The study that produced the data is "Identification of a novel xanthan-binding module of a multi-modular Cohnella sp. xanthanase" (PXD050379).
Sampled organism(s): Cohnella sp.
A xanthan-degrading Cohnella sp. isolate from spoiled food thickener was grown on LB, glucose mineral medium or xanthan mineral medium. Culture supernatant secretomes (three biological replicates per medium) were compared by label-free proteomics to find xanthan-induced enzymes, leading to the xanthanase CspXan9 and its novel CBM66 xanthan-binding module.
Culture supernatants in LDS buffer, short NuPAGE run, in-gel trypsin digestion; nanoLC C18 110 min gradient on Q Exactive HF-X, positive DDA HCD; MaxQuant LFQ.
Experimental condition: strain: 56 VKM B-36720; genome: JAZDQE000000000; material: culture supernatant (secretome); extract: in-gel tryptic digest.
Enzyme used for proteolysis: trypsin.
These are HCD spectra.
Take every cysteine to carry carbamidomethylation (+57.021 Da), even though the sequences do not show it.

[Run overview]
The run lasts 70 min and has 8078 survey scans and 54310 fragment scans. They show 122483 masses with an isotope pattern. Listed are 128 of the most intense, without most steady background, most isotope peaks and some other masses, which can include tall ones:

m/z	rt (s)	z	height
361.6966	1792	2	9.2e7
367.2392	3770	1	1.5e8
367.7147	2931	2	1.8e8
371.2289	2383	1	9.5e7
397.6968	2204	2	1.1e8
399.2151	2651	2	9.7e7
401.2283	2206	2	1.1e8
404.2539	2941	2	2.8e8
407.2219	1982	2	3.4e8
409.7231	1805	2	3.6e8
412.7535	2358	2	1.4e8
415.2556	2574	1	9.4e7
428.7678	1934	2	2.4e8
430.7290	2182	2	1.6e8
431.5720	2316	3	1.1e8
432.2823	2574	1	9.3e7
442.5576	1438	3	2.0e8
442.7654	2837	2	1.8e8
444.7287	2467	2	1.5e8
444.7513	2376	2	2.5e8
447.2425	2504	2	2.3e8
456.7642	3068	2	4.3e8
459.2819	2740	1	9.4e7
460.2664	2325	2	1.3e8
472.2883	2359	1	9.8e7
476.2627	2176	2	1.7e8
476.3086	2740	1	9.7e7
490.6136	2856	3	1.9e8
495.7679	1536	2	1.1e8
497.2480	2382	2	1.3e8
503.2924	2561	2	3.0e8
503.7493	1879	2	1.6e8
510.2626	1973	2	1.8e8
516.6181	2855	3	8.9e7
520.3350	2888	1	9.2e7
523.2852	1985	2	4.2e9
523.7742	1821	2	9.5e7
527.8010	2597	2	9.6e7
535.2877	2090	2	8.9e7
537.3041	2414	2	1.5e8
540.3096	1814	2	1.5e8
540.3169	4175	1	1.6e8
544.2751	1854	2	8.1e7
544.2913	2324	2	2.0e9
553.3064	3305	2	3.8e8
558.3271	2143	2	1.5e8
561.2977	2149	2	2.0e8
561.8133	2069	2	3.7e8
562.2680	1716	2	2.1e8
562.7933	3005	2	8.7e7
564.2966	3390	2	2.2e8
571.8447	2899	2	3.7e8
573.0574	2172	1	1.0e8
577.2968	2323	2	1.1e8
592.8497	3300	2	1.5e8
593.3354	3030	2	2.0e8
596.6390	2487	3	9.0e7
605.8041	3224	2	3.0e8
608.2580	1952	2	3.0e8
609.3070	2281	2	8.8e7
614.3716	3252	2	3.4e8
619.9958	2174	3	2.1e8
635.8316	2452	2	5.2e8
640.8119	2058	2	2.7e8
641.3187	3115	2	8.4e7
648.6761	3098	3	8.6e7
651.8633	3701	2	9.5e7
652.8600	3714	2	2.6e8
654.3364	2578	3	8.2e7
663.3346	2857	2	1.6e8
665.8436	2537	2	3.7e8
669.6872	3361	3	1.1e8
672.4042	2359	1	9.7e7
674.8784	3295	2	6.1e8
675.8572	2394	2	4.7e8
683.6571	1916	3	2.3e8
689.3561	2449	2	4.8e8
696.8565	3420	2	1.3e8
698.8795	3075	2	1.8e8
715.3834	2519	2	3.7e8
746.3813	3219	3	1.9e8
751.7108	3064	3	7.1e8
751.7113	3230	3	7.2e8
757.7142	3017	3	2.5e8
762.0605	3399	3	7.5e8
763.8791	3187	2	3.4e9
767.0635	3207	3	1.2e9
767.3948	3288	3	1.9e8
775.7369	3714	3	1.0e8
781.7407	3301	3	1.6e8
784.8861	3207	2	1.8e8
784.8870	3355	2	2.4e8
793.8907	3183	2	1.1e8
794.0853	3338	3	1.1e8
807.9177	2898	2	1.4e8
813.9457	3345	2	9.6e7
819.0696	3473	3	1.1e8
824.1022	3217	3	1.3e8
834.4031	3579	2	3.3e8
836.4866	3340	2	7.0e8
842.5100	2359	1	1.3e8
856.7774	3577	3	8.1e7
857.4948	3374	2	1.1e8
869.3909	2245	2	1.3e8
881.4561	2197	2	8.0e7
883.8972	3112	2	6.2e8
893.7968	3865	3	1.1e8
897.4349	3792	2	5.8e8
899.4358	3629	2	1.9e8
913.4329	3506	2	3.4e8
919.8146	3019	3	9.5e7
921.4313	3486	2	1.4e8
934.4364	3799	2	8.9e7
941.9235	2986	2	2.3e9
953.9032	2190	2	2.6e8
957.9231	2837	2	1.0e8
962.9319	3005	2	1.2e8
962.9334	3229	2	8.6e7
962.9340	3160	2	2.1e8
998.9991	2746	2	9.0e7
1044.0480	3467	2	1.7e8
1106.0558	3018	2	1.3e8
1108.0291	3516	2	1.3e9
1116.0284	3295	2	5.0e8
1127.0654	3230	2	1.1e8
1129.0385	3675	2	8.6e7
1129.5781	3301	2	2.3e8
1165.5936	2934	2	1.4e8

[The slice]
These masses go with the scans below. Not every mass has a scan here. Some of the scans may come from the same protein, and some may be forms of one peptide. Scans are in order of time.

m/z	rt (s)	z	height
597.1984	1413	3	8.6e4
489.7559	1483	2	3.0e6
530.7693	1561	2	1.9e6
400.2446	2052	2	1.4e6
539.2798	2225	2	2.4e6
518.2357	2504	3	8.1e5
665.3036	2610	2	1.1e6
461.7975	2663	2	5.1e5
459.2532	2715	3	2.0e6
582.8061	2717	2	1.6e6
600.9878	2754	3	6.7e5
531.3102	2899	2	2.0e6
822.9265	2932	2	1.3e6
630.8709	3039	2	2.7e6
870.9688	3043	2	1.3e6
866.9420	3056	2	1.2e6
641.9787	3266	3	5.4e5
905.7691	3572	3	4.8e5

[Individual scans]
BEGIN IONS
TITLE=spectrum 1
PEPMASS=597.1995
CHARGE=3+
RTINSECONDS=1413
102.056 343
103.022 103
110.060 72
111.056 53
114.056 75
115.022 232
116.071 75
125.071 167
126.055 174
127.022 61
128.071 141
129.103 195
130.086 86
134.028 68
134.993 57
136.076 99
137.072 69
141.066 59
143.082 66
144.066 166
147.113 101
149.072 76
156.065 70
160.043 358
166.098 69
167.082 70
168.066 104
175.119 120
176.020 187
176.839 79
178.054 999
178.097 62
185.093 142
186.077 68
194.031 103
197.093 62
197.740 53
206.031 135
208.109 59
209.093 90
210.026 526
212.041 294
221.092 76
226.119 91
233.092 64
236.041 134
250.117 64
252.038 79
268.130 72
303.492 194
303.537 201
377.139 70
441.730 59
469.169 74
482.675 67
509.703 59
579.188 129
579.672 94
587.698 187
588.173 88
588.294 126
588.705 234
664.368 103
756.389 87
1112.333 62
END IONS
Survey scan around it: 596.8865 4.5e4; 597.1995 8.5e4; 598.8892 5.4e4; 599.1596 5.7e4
Ions assigned: none
Hits: unidentified

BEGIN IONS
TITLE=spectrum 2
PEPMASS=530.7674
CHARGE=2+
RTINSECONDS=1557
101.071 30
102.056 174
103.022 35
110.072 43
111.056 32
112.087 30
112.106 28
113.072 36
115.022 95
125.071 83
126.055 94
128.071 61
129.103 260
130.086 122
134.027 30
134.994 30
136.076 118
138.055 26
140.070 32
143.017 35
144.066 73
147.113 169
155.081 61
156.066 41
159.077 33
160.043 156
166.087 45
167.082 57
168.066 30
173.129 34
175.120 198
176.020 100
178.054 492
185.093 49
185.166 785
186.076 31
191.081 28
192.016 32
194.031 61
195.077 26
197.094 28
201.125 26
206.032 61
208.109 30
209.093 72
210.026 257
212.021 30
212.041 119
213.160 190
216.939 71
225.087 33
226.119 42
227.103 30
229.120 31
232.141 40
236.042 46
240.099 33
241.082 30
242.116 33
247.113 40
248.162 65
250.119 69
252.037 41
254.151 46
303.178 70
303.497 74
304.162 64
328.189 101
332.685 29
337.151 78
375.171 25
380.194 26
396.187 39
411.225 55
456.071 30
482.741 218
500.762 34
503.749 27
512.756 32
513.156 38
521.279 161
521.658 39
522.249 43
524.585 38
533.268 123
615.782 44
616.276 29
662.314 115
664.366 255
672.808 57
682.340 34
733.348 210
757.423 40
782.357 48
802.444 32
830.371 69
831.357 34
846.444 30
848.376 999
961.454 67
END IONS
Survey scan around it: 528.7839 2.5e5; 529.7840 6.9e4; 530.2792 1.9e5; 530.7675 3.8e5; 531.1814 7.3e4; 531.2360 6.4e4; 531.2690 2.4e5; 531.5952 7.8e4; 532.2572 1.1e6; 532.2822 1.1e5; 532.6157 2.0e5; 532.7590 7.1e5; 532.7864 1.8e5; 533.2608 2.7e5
Ions assigned: immonium Q 101.071 | immonium E 102.056 | immonium R-NH3 112.087 | y1 175.120 | a2 185.166 | b2 213.160 | y2 303.178 | b3 328.189 | y4 533.268 | y5 662.314 | y6 733.348 | y7-H2O 830.371 | y7-NH3 831.357 | y7 848.376 | y8 961.454
Hits:
- VIDAETEQR	0.99
From: Chorismate synthase (aroC, A0ABT6TF72, Cohnella hashimotonis)

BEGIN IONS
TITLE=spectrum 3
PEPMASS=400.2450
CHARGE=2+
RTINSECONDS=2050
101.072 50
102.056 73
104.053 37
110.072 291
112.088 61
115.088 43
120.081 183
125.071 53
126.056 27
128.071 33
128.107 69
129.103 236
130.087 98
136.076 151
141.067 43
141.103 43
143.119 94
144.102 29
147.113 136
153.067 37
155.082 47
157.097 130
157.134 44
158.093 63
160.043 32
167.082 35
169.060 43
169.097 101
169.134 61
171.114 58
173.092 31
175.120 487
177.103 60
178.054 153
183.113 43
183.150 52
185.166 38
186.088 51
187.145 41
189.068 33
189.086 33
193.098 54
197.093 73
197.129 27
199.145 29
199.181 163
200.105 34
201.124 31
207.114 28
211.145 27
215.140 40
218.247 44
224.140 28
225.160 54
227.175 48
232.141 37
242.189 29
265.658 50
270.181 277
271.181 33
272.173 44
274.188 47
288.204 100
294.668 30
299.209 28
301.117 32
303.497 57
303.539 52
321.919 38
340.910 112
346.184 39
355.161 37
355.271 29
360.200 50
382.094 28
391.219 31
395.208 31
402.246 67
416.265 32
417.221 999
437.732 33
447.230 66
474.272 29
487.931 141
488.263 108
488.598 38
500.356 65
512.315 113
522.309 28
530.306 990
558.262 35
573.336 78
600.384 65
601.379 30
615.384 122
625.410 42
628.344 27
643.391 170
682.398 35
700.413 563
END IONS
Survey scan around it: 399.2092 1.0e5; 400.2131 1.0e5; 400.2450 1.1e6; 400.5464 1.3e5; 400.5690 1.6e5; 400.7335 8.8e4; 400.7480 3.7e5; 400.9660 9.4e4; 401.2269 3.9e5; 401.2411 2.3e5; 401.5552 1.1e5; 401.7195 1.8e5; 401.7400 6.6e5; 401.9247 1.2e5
Ions assigned: immonium Q 101.072 | immonium R-NH3 112.088 | a2 129.103 | GI-CO internal 143.119 | b2 157.097 | y1-NH3 158.093 | GI internal 171.114 | y1 175.120 | GQ internal 186.088 | II-CO internal 199.181 | II internal 227.175 | y2 232.141 | a3 242.189 | y5(2+) 265.658 | b3 270.181 | y3 360.200 | y4 417.221 | y5 530.306 | y6 643.391 | y7 700.413
Hits:
- VGIIGQGR	0.99
From: Gfo/Idh/MocA family oxidoreductase (KB449_25170, A0ABT6TR47, Cohnella hashimotonis)

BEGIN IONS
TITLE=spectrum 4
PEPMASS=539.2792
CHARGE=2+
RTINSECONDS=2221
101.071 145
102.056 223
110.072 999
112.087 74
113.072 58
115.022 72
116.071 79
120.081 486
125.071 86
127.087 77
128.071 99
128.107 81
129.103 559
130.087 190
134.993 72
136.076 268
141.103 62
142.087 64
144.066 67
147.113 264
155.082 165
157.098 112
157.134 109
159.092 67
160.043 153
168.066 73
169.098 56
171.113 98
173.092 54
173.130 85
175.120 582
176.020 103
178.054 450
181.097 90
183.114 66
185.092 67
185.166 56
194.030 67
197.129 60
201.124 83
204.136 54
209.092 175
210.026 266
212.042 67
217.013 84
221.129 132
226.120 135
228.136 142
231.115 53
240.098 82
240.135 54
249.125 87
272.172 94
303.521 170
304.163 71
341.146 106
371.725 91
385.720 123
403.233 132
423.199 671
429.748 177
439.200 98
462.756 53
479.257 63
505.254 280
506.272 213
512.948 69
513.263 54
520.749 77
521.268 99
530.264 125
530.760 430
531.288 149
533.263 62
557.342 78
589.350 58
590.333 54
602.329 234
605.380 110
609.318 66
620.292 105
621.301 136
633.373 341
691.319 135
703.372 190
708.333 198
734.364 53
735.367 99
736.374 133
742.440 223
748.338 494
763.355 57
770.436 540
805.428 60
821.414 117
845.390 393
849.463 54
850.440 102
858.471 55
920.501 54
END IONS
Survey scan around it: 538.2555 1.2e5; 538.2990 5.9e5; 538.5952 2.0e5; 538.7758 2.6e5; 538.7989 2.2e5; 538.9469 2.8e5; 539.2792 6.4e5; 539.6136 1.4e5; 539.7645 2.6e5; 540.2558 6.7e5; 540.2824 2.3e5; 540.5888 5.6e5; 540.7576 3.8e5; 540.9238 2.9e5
Ions assigned: immonium Q 101.071 | a1 102.056 | immonium R-NH3 112.087 | immonium F 120.081 | y1 175.120 | b2-H2O 209.092 | y2 304.163 | y3 403.233 | prec-NH3(2+) 530.264 | y4 531.288 | y5 602.329 | y6 703.372 | y7 850.440
Hits:
- EPFTAQVER with an M+1 precursor	0.95
From: Chorismate synthase (aroC, A0ABT6TF72, Cohnella hashimotonis)

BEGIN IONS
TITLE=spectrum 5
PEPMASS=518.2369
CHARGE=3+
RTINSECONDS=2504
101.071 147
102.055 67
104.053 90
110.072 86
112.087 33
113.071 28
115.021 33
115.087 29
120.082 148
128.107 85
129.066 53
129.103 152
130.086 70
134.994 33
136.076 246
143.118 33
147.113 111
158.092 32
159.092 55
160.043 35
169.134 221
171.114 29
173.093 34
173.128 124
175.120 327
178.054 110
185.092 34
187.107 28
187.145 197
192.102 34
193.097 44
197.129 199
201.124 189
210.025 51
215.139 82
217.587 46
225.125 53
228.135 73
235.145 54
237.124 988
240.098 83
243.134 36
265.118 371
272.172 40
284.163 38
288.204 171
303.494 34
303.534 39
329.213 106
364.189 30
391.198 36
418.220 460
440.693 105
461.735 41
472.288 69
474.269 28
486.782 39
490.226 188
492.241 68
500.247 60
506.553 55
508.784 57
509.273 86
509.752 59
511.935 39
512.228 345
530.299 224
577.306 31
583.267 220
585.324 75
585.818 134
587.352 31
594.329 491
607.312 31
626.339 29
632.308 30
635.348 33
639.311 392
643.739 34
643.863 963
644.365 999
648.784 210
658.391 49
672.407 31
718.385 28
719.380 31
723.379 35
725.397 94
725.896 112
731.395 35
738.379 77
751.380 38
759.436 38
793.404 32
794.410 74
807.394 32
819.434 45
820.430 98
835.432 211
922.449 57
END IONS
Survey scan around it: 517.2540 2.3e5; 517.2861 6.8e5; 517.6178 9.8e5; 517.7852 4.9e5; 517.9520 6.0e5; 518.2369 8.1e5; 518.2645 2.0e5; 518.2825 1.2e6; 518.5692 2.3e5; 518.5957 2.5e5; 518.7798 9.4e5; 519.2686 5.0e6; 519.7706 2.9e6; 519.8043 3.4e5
Ions assigned: a1 101.071 | immonium E 102.055 | immonium M 104.053 | immonium R-NH3 112.087 | y1-NH3 158.092 | immonium W 159.092 | y1 175.120 | b2-NH3 240.098 | y6(2+) 440.693 | y7(2+) 490.226 | prec-H2O(3+) 512.228 | y8(2+) 583.267 | y9(2+) 648.784
Hits:
- QQMWVMEECRR	0.70
From: Gfo/Idh/MocA family oxidoreductase (KB449_25170, A0ABT6TR47, Cohnella hashimotonis), if the peptide is right

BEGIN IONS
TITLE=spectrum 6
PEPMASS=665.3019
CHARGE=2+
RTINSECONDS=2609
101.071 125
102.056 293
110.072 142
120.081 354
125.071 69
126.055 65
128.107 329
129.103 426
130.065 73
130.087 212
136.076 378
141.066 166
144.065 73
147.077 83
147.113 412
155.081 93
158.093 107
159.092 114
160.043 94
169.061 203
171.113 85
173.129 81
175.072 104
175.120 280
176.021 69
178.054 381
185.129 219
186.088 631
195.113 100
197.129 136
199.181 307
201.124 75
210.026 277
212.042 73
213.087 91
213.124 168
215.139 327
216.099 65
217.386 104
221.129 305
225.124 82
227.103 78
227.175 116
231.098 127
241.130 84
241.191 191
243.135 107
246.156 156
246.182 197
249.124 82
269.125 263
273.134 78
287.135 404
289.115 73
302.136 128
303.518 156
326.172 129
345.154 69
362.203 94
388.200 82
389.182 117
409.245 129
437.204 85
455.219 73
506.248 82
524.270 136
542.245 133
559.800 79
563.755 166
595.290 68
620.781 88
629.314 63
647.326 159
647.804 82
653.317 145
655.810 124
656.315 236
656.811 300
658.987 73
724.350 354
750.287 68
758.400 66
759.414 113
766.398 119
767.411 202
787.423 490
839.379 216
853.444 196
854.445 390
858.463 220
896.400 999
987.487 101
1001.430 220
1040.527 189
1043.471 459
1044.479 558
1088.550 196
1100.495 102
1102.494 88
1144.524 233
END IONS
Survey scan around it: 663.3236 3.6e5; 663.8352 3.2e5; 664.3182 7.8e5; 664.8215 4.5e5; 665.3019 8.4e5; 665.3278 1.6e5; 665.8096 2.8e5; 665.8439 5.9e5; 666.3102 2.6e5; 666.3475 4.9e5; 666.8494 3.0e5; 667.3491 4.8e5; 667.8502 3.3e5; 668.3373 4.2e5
Ions assigned: immonium E 102.056 | immonium F 120.081 | y1-H2O 129.103 | y1-NH3 130.087 | immonium Y 136.076 | y1 147.113 | a2 158.093 | b2-NH3 169.061 | b2 186.088 | y2 246.182 | b3-H2O 269.125 | b3 287.135 | y3 409.245 | y4 524.270 | y10-H2O(2+) 563.755 | y11-H2O(2+) 620.781 | y5 653.317 | y6 724.350 | y7 839.379 | y8 896.400 | y9 1043.471 | y9+i 1044.479 | y10 1144.524
Hits:
- ANTFGDAEDYVK	0.99
From: Gfo/Idh/MocA family oxidoreductase (KB449_25170, A0ABT6TR47, Cohnella hashimotonis)

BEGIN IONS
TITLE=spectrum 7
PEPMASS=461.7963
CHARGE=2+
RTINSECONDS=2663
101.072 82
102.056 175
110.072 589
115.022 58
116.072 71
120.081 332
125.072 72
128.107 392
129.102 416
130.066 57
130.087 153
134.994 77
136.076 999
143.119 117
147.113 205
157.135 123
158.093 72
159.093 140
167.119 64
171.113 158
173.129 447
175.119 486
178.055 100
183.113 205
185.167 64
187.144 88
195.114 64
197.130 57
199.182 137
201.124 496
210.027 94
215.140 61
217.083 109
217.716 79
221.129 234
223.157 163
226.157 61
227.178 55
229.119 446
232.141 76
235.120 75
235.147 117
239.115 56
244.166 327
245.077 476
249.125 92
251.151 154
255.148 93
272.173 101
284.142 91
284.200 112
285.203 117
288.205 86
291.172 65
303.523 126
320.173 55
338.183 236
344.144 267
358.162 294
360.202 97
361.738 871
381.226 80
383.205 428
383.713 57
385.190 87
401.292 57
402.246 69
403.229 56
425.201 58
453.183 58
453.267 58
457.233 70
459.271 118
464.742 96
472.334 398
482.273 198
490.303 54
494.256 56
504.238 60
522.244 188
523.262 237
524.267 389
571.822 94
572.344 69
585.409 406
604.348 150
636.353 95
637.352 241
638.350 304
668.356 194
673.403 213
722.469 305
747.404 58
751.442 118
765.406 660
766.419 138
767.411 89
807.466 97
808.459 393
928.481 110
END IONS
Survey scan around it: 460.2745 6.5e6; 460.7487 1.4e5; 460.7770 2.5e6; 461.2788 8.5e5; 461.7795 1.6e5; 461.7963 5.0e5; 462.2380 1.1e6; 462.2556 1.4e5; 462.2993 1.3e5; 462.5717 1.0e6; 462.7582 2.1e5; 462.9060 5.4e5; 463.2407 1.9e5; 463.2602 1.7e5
Ions assigned: immonium H 110.072 | y1-NH3 158.093 | a2 173.129 | y1 175.119 | b2-H2O 183.113 | b2 201.124 | y2 288.205 | b3-H2O 320.173 | b3 338.183 | y6(2+) 361.738 | y3 401.292 | y5 585.409 | y6 722.469
Hits:
- TVHIALLR	0.95
From: DUF1697 domain-containing protein (KB449_13745, A0ABT6TH10, Cohnella hashimotonis)
Probably mixed in: LDEVYPWTHPK, charge 3, m/z 462.24; its peaks: y1 147.113 | b2 229.119 | y2 244.166 | b3 358.162 | y3 381.226 | b4 457.233 | y4 482.273 | y5 668.356 | y6 765.406

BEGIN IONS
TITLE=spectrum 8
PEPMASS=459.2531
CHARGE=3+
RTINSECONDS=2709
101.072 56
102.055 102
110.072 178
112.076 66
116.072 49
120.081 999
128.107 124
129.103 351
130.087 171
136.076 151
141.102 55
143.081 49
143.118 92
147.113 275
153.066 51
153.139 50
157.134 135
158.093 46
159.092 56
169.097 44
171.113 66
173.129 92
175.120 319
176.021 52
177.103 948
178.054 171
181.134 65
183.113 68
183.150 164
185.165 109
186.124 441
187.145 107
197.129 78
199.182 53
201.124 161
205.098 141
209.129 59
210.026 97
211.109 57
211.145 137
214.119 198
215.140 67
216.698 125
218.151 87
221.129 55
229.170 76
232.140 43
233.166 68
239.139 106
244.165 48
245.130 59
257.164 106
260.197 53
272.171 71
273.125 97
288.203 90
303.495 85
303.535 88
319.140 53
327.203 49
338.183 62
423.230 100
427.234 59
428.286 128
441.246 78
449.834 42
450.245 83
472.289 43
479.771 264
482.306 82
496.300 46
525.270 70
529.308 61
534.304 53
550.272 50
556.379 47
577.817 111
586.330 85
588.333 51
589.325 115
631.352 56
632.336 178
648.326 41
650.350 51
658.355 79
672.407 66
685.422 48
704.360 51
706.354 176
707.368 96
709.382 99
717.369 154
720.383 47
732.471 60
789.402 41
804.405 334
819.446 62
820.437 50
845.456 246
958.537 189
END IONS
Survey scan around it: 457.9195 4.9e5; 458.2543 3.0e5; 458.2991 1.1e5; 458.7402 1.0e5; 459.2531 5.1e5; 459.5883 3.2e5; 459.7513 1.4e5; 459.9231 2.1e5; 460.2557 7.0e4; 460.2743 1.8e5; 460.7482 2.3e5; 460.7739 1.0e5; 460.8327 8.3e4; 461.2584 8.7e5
Ions assigned: immonium E 102.055 | immonium F 120.081 | y1-H2O 129.103 | y1-NH3 130.087 | y1 147.113 | a2 177.103 | y2-NH3 201.124 | b2 205.098 | y2 218.151 | b3 319.140 | NVL internal 327.203 | y7(2+) 423.230 | y4 428.286 | y8(2+) 479.771 | y9(2+) 529.308 | y5 556.379 | y10-NH3(2+) 577.817 | y10(2+) 586.330 | y6 685.422 | y7 845.456 | y8 958.537
Hits:
- GFNVLCEKPLAK	0.99
From: Gfo/Idh/MocA family oxidoreductase (KB449_25170, A0ABT6TR47, Cohnella hashimotonis)

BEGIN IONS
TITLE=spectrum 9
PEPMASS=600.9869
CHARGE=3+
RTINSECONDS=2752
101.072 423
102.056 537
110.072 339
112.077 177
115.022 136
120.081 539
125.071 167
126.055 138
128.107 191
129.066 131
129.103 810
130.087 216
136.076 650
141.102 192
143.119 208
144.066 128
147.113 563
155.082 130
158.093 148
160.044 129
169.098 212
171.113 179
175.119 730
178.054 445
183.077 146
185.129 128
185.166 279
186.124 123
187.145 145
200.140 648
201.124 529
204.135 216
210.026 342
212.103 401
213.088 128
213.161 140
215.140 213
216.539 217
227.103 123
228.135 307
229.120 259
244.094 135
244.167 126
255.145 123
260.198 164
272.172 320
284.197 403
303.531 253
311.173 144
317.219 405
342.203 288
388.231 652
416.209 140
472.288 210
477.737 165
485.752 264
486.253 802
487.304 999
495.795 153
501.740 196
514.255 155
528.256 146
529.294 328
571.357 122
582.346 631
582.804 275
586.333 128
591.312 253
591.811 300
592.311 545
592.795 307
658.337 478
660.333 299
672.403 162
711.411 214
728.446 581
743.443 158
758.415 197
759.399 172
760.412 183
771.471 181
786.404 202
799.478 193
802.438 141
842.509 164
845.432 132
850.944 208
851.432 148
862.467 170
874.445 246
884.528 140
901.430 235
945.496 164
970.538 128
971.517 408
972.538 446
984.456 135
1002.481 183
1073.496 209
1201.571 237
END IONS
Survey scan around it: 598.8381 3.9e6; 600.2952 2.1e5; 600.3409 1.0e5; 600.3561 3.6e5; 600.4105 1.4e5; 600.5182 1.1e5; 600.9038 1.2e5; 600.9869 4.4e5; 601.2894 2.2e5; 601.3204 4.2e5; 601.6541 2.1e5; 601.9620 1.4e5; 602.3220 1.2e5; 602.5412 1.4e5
Ions assigned: immonium Q 101.072 | immonium E 102.056 | y1-NH3 158.093 | y1 175.119 | y4 388.231 | b3 416.209 | y5 487.304 | b8(2+) 501.740 | b9-H2O(2+) 528.256 | b4 529.294 | b5 658.337 | y7-NH3 711.411 | y7 728.446 | b6 786.404 | y8 799.478 | b7 901.430 | b8-H2O 984.456 | b8 1002.481 | b9 1073.496 | b10 1201.571
Hits:
- RMQIEQDTAQIVGGVR	0.99
From: Chorismate synthase (aroC, A0ABT6TF72, Cohnella hashimotonis)

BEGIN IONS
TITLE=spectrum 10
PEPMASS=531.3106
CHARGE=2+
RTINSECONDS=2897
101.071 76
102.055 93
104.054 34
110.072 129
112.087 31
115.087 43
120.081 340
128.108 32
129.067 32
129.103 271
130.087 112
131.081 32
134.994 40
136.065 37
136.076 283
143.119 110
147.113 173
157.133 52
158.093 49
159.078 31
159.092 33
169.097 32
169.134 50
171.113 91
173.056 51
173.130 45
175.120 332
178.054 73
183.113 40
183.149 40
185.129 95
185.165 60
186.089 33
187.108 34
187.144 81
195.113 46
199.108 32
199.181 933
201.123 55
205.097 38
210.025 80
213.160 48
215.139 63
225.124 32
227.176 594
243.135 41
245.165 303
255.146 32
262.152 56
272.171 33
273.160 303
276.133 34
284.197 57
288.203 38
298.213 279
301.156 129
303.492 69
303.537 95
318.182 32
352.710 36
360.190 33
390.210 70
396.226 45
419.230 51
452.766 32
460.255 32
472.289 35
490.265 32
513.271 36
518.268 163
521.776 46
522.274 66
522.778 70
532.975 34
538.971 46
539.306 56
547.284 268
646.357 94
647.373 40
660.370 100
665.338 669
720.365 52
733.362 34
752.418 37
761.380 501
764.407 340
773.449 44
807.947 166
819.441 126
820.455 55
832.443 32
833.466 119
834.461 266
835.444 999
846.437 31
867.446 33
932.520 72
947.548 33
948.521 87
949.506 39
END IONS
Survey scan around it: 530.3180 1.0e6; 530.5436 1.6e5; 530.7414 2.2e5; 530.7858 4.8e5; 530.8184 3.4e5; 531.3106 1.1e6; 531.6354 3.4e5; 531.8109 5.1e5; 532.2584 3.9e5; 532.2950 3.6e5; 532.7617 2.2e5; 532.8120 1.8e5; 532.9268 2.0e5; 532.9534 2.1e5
Ions assigned: immonium Q 101.071 | immonium R-NH3 112.087 | immonium F 120.081 | AV-CO internal 143.119 | LA-CO internal 157.133 | y1-NH3 158.093 | AV internal 171.113 | y1 175.120 | LA internal 185.129 | a2 199.181 | b2 227.176 | y2 262.152 | FQ internal 276.133 | LAV internal 284.197 | b3 298.213 | AVF internal 318.182 | y3 390.210 | y4 518.268 | y5 665.338 | y6 764.407 | y7 835.444 | y8 948.521
Hits:
- LLAVFQQSR	0.99
From: Gfo/Idh/MocA family oxidoreductase (KB449_25170, A0ABT6TR47, Cohnella hashimotonis)

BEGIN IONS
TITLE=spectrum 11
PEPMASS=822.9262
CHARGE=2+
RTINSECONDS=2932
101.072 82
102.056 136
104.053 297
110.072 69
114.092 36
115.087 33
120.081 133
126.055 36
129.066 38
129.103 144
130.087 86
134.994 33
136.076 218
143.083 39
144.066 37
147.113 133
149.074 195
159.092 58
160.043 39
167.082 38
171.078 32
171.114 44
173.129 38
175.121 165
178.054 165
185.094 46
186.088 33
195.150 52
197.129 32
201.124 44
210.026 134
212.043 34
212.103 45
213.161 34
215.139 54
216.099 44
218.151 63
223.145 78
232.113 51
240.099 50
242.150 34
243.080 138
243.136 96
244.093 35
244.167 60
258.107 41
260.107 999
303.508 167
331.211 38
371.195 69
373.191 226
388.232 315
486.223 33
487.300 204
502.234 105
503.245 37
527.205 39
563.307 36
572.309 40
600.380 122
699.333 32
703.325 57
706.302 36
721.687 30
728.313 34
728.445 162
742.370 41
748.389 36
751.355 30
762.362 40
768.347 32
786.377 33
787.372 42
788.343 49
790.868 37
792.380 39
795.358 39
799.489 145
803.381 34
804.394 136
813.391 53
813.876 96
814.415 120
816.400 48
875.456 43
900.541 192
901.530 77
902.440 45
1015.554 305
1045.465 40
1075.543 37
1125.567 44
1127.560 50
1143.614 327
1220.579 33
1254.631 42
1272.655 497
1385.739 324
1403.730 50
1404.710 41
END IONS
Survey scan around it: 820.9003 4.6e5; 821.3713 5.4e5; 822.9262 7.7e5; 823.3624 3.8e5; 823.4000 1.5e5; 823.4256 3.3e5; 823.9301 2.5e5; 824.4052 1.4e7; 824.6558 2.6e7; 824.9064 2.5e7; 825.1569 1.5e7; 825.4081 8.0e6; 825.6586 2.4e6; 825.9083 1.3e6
Against scan 9, the neutral mass is about 156.10 Da lighter. The peaks in common include scan 9's y1, y4, y5, y7 and y8. Shifted by that mass: that scan's b3 to 260.107 (b2 here), b4 to 373.191 (b3 here), b5 to 502.234 (b4 here), b10 to 1045.465 (b9 here).
Ions assigned: immonium Q 101.072 | immonium E 102.056 | immonium M 104.053 | y1 175.121 | IV internal 213.161 | IE-CO internal 215.139 | QD-CO internal 216.099 | a2 232.113 | EQ-H2O internal 240.099 | QI internal 242.150 | b2-NH3 243.080 | IE internal 243.136 | QD internal 244.093 | EQ internal 258.107 | b2 260.107 | y3 331.211 | QIE internal 371.195 | b3 373.191 | y4 388.232 | IEQD internal 486.223 | y5 487.300 | b4 502.234 | y11-H2O(2+) 563.307 | y11(2+) 572.309 | y6 600.380 | y7 728.445 | y8 799.489 | prec-NH3(2+) 814.415 | y10 1015.554 | b9 1045.465 | y11 1143.614 | y12 1272.655 | y13 1385.739
Hits:
- MQIEQDTAQIVGGVR	0.99
From: Chorismate synthase (aroC, A0ABT6TF72, Cohnella hashimotonis)

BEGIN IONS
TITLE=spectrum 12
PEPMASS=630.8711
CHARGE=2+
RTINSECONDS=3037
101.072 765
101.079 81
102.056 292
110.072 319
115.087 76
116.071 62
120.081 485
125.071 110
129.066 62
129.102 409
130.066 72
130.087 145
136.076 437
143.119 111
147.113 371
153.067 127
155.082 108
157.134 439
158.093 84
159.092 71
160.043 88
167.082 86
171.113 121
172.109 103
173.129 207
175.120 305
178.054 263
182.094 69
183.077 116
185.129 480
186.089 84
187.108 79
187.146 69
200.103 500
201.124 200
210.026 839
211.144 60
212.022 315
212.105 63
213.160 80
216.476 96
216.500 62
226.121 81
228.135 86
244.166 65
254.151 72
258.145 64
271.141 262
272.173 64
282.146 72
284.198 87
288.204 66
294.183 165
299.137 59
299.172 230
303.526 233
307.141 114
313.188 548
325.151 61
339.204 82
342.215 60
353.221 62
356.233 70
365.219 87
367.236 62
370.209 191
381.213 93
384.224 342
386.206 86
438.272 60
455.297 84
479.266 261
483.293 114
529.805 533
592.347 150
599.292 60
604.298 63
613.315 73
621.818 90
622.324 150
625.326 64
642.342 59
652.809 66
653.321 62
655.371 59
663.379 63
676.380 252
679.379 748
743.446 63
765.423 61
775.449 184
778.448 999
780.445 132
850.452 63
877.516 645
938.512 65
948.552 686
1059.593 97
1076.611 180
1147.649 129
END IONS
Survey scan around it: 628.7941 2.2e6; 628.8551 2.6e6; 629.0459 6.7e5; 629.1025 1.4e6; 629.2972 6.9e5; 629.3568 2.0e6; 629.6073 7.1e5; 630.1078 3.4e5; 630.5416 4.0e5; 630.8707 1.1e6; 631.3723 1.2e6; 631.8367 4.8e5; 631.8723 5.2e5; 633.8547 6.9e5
Ions assigned: immonium Q 101.072 | immonium F 120.081 | y1-H2O 129.102 | y1-NH3 130.087 | AV-CO internal 143.119 | y1 147.113 | a2 157.134 | NA-CO internal 158.093 | AV internal 171.113 | AQ-CO internal 172.109 | SI-CO internal 173.129 | b2 185.129 | NA internal 186.089 | VS internal 187.108 | AQ internal 200.103 | SI internal 201.124 | IN internal 228.135 | AQA internal 271.141 | y2 294.183 | QAV internal 299.172 | b3 313.188 | y3 365.219 | AQAV internal 370.209 | y7-NH3(2+) 381.213 | b4 384.224 | SINA internal 386.206 | a5 455.297 | y4 479.266 | b5 483.293 | y10-H2O(2+) 529.805 | y5 592.347 | y6 679.379 | y7 778.448 | y8 877.516 | y9 948.552 | y10-NH3 1059.593 | y10 1076.611 | y11 1147.649
Hits:
- IAQAVVSINAFK	0.99
From: Chorismate synthase (aroC, A0ABT6TF72, Cohnella hashimotonis)

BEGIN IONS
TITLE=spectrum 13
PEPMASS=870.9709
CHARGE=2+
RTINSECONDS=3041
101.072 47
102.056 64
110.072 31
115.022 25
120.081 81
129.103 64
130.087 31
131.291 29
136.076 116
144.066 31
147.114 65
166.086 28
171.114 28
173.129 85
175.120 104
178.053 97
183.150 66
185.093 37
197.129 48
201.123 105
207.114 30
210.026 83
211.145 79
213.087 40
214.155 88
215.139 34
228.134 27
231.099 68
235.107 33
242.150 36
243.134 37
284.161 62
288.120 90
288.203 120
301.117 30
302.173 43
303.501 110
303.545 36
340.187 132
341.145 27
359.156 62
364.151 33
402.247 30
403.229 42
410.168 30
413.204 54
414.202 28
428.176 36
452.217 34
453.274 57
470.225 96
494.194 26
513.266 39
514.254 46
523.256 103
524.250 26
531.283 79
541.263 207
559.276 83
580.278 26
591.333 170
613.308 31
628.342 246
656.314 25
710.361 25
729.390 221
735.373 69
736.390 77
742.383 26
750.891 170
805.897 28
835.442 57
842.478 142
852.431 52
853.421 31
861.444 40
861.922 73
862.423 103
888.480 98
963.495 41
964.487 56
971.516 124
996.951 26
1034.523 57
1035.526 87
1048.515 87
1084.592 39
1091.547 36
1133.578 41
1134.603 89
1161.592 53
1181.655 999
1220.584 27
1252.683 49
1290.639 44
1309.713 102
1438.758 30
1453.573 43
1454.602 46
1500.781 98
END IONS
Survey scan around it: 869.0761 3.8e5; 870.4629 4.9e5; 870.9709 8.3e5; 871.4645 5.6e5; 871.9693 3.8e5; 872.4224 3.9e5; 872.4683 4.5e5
Ions assigned: immonium Q 101.072 | immonium E 102.056 | a2 173.129 | y1 175.120 | PL-CO internal 183.150 | LT-H2O internal 197.129 | b2 201.123 | PL internal 211.145 | TE-H2O internal 213.087 | LT internal 215.139 | QV internal 228.134 | TE internal 231.099 | LE internal 243.134 | b3-H2O 284.161 | TEG internal 288.120 | b3 302.173 | PLE internal 340.187 | TEGA internal 359.156 | y3 402.247 | b4-H2O 413.204 | PLEI internal 453.274 | b5-H2O 470.225 | y4 531.283 | b6-H2O 541.263 | b6 559.276 | y10(2+) 591.333 | y5 628.342 | y6 729.390 | y7 842.478 | y8 971.516 | y9 1084.592 | y10 1181.655 | y11 1252.683 | y12 1309.713 | y13 1438.758
Hits:
- SLTEGAPLEITPEQVR with an M+1 precursor	0.99
From: Gfo/Idh/MocA family oxidoreductase (KB449_25170, A0ABT6TR47, Cohnella hashimotonis)

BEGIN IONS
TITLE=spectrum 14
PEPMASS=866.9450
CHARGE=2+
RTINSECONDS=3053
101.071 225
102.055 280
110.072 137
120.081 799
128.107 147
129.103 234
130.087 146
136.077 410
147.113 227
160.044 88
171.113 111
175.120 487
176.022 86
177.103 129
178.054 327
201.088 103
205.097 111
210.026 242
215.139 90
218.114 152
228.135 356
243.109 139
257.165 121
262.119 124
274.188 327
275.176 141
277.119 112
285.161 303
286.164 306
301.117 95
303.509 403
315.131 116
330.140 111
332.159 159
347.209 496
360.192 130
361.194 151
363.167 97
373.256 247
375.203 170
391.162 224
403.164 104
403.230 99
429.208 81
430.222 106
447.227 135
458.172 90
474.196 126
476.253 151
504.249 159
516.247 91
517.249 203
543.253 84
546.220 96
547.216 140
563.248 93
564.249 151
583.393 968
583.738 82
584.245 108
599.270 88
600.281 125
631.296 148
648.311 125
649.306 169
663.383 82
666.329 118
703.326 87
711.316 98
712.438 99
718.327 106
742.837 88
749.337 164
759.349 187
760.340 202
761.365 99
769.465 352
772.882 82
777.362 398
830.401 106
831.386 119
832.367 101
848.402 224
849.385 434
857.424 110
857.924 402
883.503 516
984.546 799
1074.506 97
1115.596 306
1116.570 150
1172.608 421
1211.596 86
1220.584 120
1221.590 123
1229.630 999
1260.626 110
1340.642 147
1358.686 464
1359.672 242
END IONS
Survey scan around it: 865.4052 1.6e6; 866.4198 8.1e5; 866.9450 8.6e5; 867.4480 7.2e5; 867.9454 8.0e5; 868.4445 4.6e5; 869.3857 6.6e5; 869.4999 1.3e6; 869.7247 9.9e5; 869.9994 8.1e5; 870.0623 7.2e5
Ions assigned: immonium E 102.055 | immonium F 120.081 | b2 171.113 | y1 175.120 | GF-CO internal 177.103 | GF internal 205.097 | b3 228.135 | y2-NH3 257.165 | GGF internal 262.119 | y2 274.188 | FE internal 277.119 | NGE internal 301.117 | a4 347.209 | y3 373.256 | b4 375.203 | GGFE internal 391.162 | a5 476.253 | b5 504.249 | b6-H2O 543.253 | y5 583.393 | b7-H2O 600.281 | y6 712.438 | b8 749.337 | y7 769.465 | y15-H2O(2+) 772.882 | b9-H2O 832.367 | prec-H2O(2+) 857.924 | y8 883.503 | y9 984.546 | y10 1115.596 | y11 1172.608 | y12 1229.630 | y13 1358.686
Hits:
- LGGFEGGMTNGEPIVVR	0.99
From: Chorismate synthase (aroC, A0ABT6TF72, Cohnella hashimotonis)

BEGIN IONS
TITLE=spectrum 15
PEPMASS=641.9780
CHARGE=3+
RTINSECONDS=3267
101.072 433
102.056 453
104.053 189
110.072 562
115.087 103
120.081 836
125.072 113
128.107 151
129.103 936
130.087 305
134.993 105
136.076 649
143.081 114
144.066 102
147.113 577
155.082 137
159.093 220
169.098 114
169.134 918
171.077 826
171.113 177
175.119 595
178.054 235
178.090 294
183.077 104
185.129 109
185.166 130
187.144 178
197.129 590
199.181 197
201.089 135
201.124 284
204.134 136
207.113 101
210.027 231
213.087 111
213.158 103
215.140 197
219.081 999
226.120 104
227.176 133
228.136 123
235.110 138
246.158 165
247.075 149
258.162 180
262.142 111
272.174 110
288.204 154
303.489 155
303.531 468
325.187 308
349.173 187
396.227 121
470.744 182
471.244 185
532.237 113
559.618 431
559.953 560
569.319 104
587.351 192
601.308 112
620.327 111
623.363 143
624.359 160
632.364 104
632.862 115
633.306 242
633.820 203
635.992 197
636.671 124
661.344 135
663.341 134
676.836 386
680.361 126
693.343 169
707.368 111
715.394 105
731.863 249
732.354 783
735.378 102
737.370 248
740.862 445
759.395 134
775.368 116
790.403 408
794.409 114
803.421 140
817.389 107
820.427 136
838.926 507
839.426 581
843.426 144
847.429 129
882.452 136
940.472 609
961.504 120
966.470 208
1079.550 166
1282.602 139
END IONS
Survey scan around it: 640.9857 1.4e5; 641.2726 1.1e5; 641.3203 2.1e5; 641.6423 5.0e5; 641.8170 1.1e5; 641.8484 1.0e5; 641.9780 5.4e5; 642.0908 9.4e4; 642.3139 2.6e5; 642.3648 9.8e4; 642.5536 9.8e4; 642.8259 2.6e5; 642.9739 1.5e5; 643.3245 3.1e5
Ions assigned: immonium Q 101.072 | immonium M 104.053 | immonium H 110.072 | immonium F 120.081 | y1-H2O 129.103 | y1-NH3 130.087 | immonium Y 136.076 | y1 147.113 | a2 219.081 | b2 247.075 | y2 262.142 | PVQ internal 325.187 | PVQA internal 396.227 | y8(2+) 470.744 | y8(2+)+i 471.244 | b10-NH3(2+) 532.237 | y15(3+) 559.618 | y15(3+)+i 559.953 | y6-NH3 663.341 | y12(2+) 676.836 | y6 680.361 | y13-H2O(2+) 731.863 | y13-NH3(2+) 732.354 | y13(2+) 740.862 | y14(2+) 790.403 | y15(2+) 838.926 | y15(2+)+i 839.426 | y7 843.426 | y8 940.472
Hits:
- DMPVQAGFHPYFISADK with an M+1 precursor	0.99
From: Aldose epimerase (KB449_26530, A0ABT6TNV9, Cohnella hashimotonis)

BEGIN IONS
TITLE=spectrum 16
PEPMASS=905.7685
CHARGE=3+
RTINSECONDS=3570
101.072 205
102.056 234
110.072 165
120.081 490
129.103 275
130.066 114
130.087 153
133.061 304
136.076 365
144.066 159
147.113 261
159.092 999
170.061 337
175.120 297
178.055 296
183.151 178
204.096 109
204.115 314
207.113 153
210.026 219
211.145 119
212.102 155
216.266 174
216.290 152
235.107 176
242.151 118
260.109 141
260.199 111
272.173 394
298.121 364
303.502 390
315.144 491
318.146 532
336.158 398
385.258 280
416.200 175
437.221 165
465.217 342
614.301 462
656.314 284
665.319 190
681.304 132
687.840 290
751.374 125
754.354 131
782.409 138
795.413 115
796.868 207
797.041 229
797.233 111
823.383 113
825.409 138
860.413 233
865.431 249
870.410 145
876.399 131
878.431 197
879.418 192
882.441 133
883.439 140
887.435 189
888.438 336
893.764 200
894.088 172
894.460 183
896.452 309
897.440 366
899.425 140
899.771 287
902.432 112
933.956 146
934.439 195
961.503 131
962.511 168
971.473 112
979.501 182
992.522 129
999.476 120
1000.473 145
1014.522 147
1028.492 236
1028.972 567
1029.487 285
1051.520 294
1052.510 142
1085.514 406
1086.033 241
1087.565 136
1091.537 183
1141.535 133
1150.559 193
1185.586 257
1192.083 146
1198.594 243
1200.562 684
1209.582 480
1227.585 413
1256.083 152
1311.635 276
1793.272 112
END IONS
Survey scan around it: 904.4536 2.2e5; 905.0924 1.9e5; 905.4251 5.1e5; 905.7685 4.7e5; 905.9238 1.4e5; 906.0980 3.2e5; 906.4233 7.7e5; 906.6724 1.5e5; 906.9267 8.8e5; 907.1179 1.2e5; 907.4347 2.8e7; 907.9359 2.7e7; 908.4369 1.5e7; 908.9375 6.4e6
Ions assigned: immonium Q 101.072 | immonium E 102.056 | immonium H 110.072 | immonium F 120.081 | immonium W 159.092 | y1 175.120 | y2 272.173 | b2-NH3 298.121 | b2 315.144 | y3 385.258 | b3 416.200 | y6 751.374 | y7 865.431 | y14(2+) 878.431 | prec-H2O(3+) 899.425 | y15-H2O(2+) 933.956 | y15-NH3(2+) 934.439 | y16(2+) 1000.473 | y17(2+) 1028.972 | y8 1051.520 | y18(2+) 1085.514 | y19-NH3(2+) 1141.535 | y9 1198.594 | y20(2+) 1200.562 | y21-NH3(2+) 1256.083 | y10 1311.635
Hits:
- WQTELGDQ(deam)GWNSLFWNNHDLPR with an M+1 precursor	0.65
- WQTELGDQGWN(deam)SLFWNNHDLPR with an M+1 precursor	0.20
From: Glucan 1,6-alpha-glucosidase (DFP98_105201, A0A3D9KH29, Cohnella phaseoli)

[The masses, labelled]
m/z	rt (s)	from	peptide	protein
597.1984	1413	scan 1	unknown	-
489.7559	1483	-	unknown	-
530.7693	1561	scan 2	VIDAETEQR	aroC
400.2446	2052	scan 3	VGIIGQGR	Gfo/Idh/MocA family oxidoreductase (A0ABT6TR47)
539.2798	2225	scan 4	EPFTAQVER with an M+1 precursor	aroC
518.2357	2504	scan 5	QQMWVMEECRR (uncertain)	Gfo/Idh/MocA family oxidoreductase (A0ABT6TR47), if the peptide is right
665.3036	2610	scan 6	ANTFGDAEDYVK	Gfo/Idh/MocA family oxidoreductase (A0ABT6TR47)
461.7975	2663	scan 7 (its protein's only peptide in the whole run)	TVHIALLR	DUF1697 domain-containing protein (A0ABT6TH10) (rests on one peptide)
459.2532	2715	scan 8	GFNVLCEKPLAK	Gfo/Idh/MocA family oxidoreductase (A0ABT6TR47)
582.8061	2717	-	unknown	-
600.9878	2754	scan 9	RMQIEQDTAQIVGGVR	aroC
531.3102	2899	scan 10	LLAVFQQSR	Gfo/Idh/MocA family oxidoreductase (A0ABT6TR47)
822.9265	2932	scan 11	MQIEQDTAQIVGGVR	aroC
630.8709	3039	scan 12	IAQAVVSINAFK	aroC
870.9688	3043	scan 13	SLTEGAPLEITPEQVR with an M+1 precursor	Gfo/Idh/MocA family oxidoreductase (A0ABT6TR47)
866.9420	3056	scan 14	LGGFEGGMTNGEPIVVR	aroC
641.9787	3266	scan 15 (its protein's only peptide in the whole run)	DMPVQAGFHPYFISADK with an M+1 precursor	Aldose epimerase (A0ABT6TNV9) (rests on one peptide)
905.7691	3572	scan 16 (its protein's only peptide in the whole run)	WQTELGDQ(deam)GWNSLFWNNHDLPR with an M+1 precursor (uncertain)	Glucan 1,6-alpha-glucosidase (A0A3D9KH29) (rests on one peptide)

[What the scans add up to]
- Scans 2, 4, 9, 11, 12 and 14: 6 peptides of Chorismate synthase (aroC, A0ABT6TF72, Cohnella hashimotonis). These scans cover residues 50-65, 194-202, 246-257, 294-310 and 332-340 of its 391 residues.
- Scans 3, 6, 8, 10 and 13: 5 peptides of Gfo/Idh/MocA family oxidoreductase (KB449_25170, A0ABT6TR47, Cohnella hashimotonis). These scans cover residues 8-15, 92-103, 121-129, 206-217 and 325-340 of its 359 residues. Scan 5 may belong here too.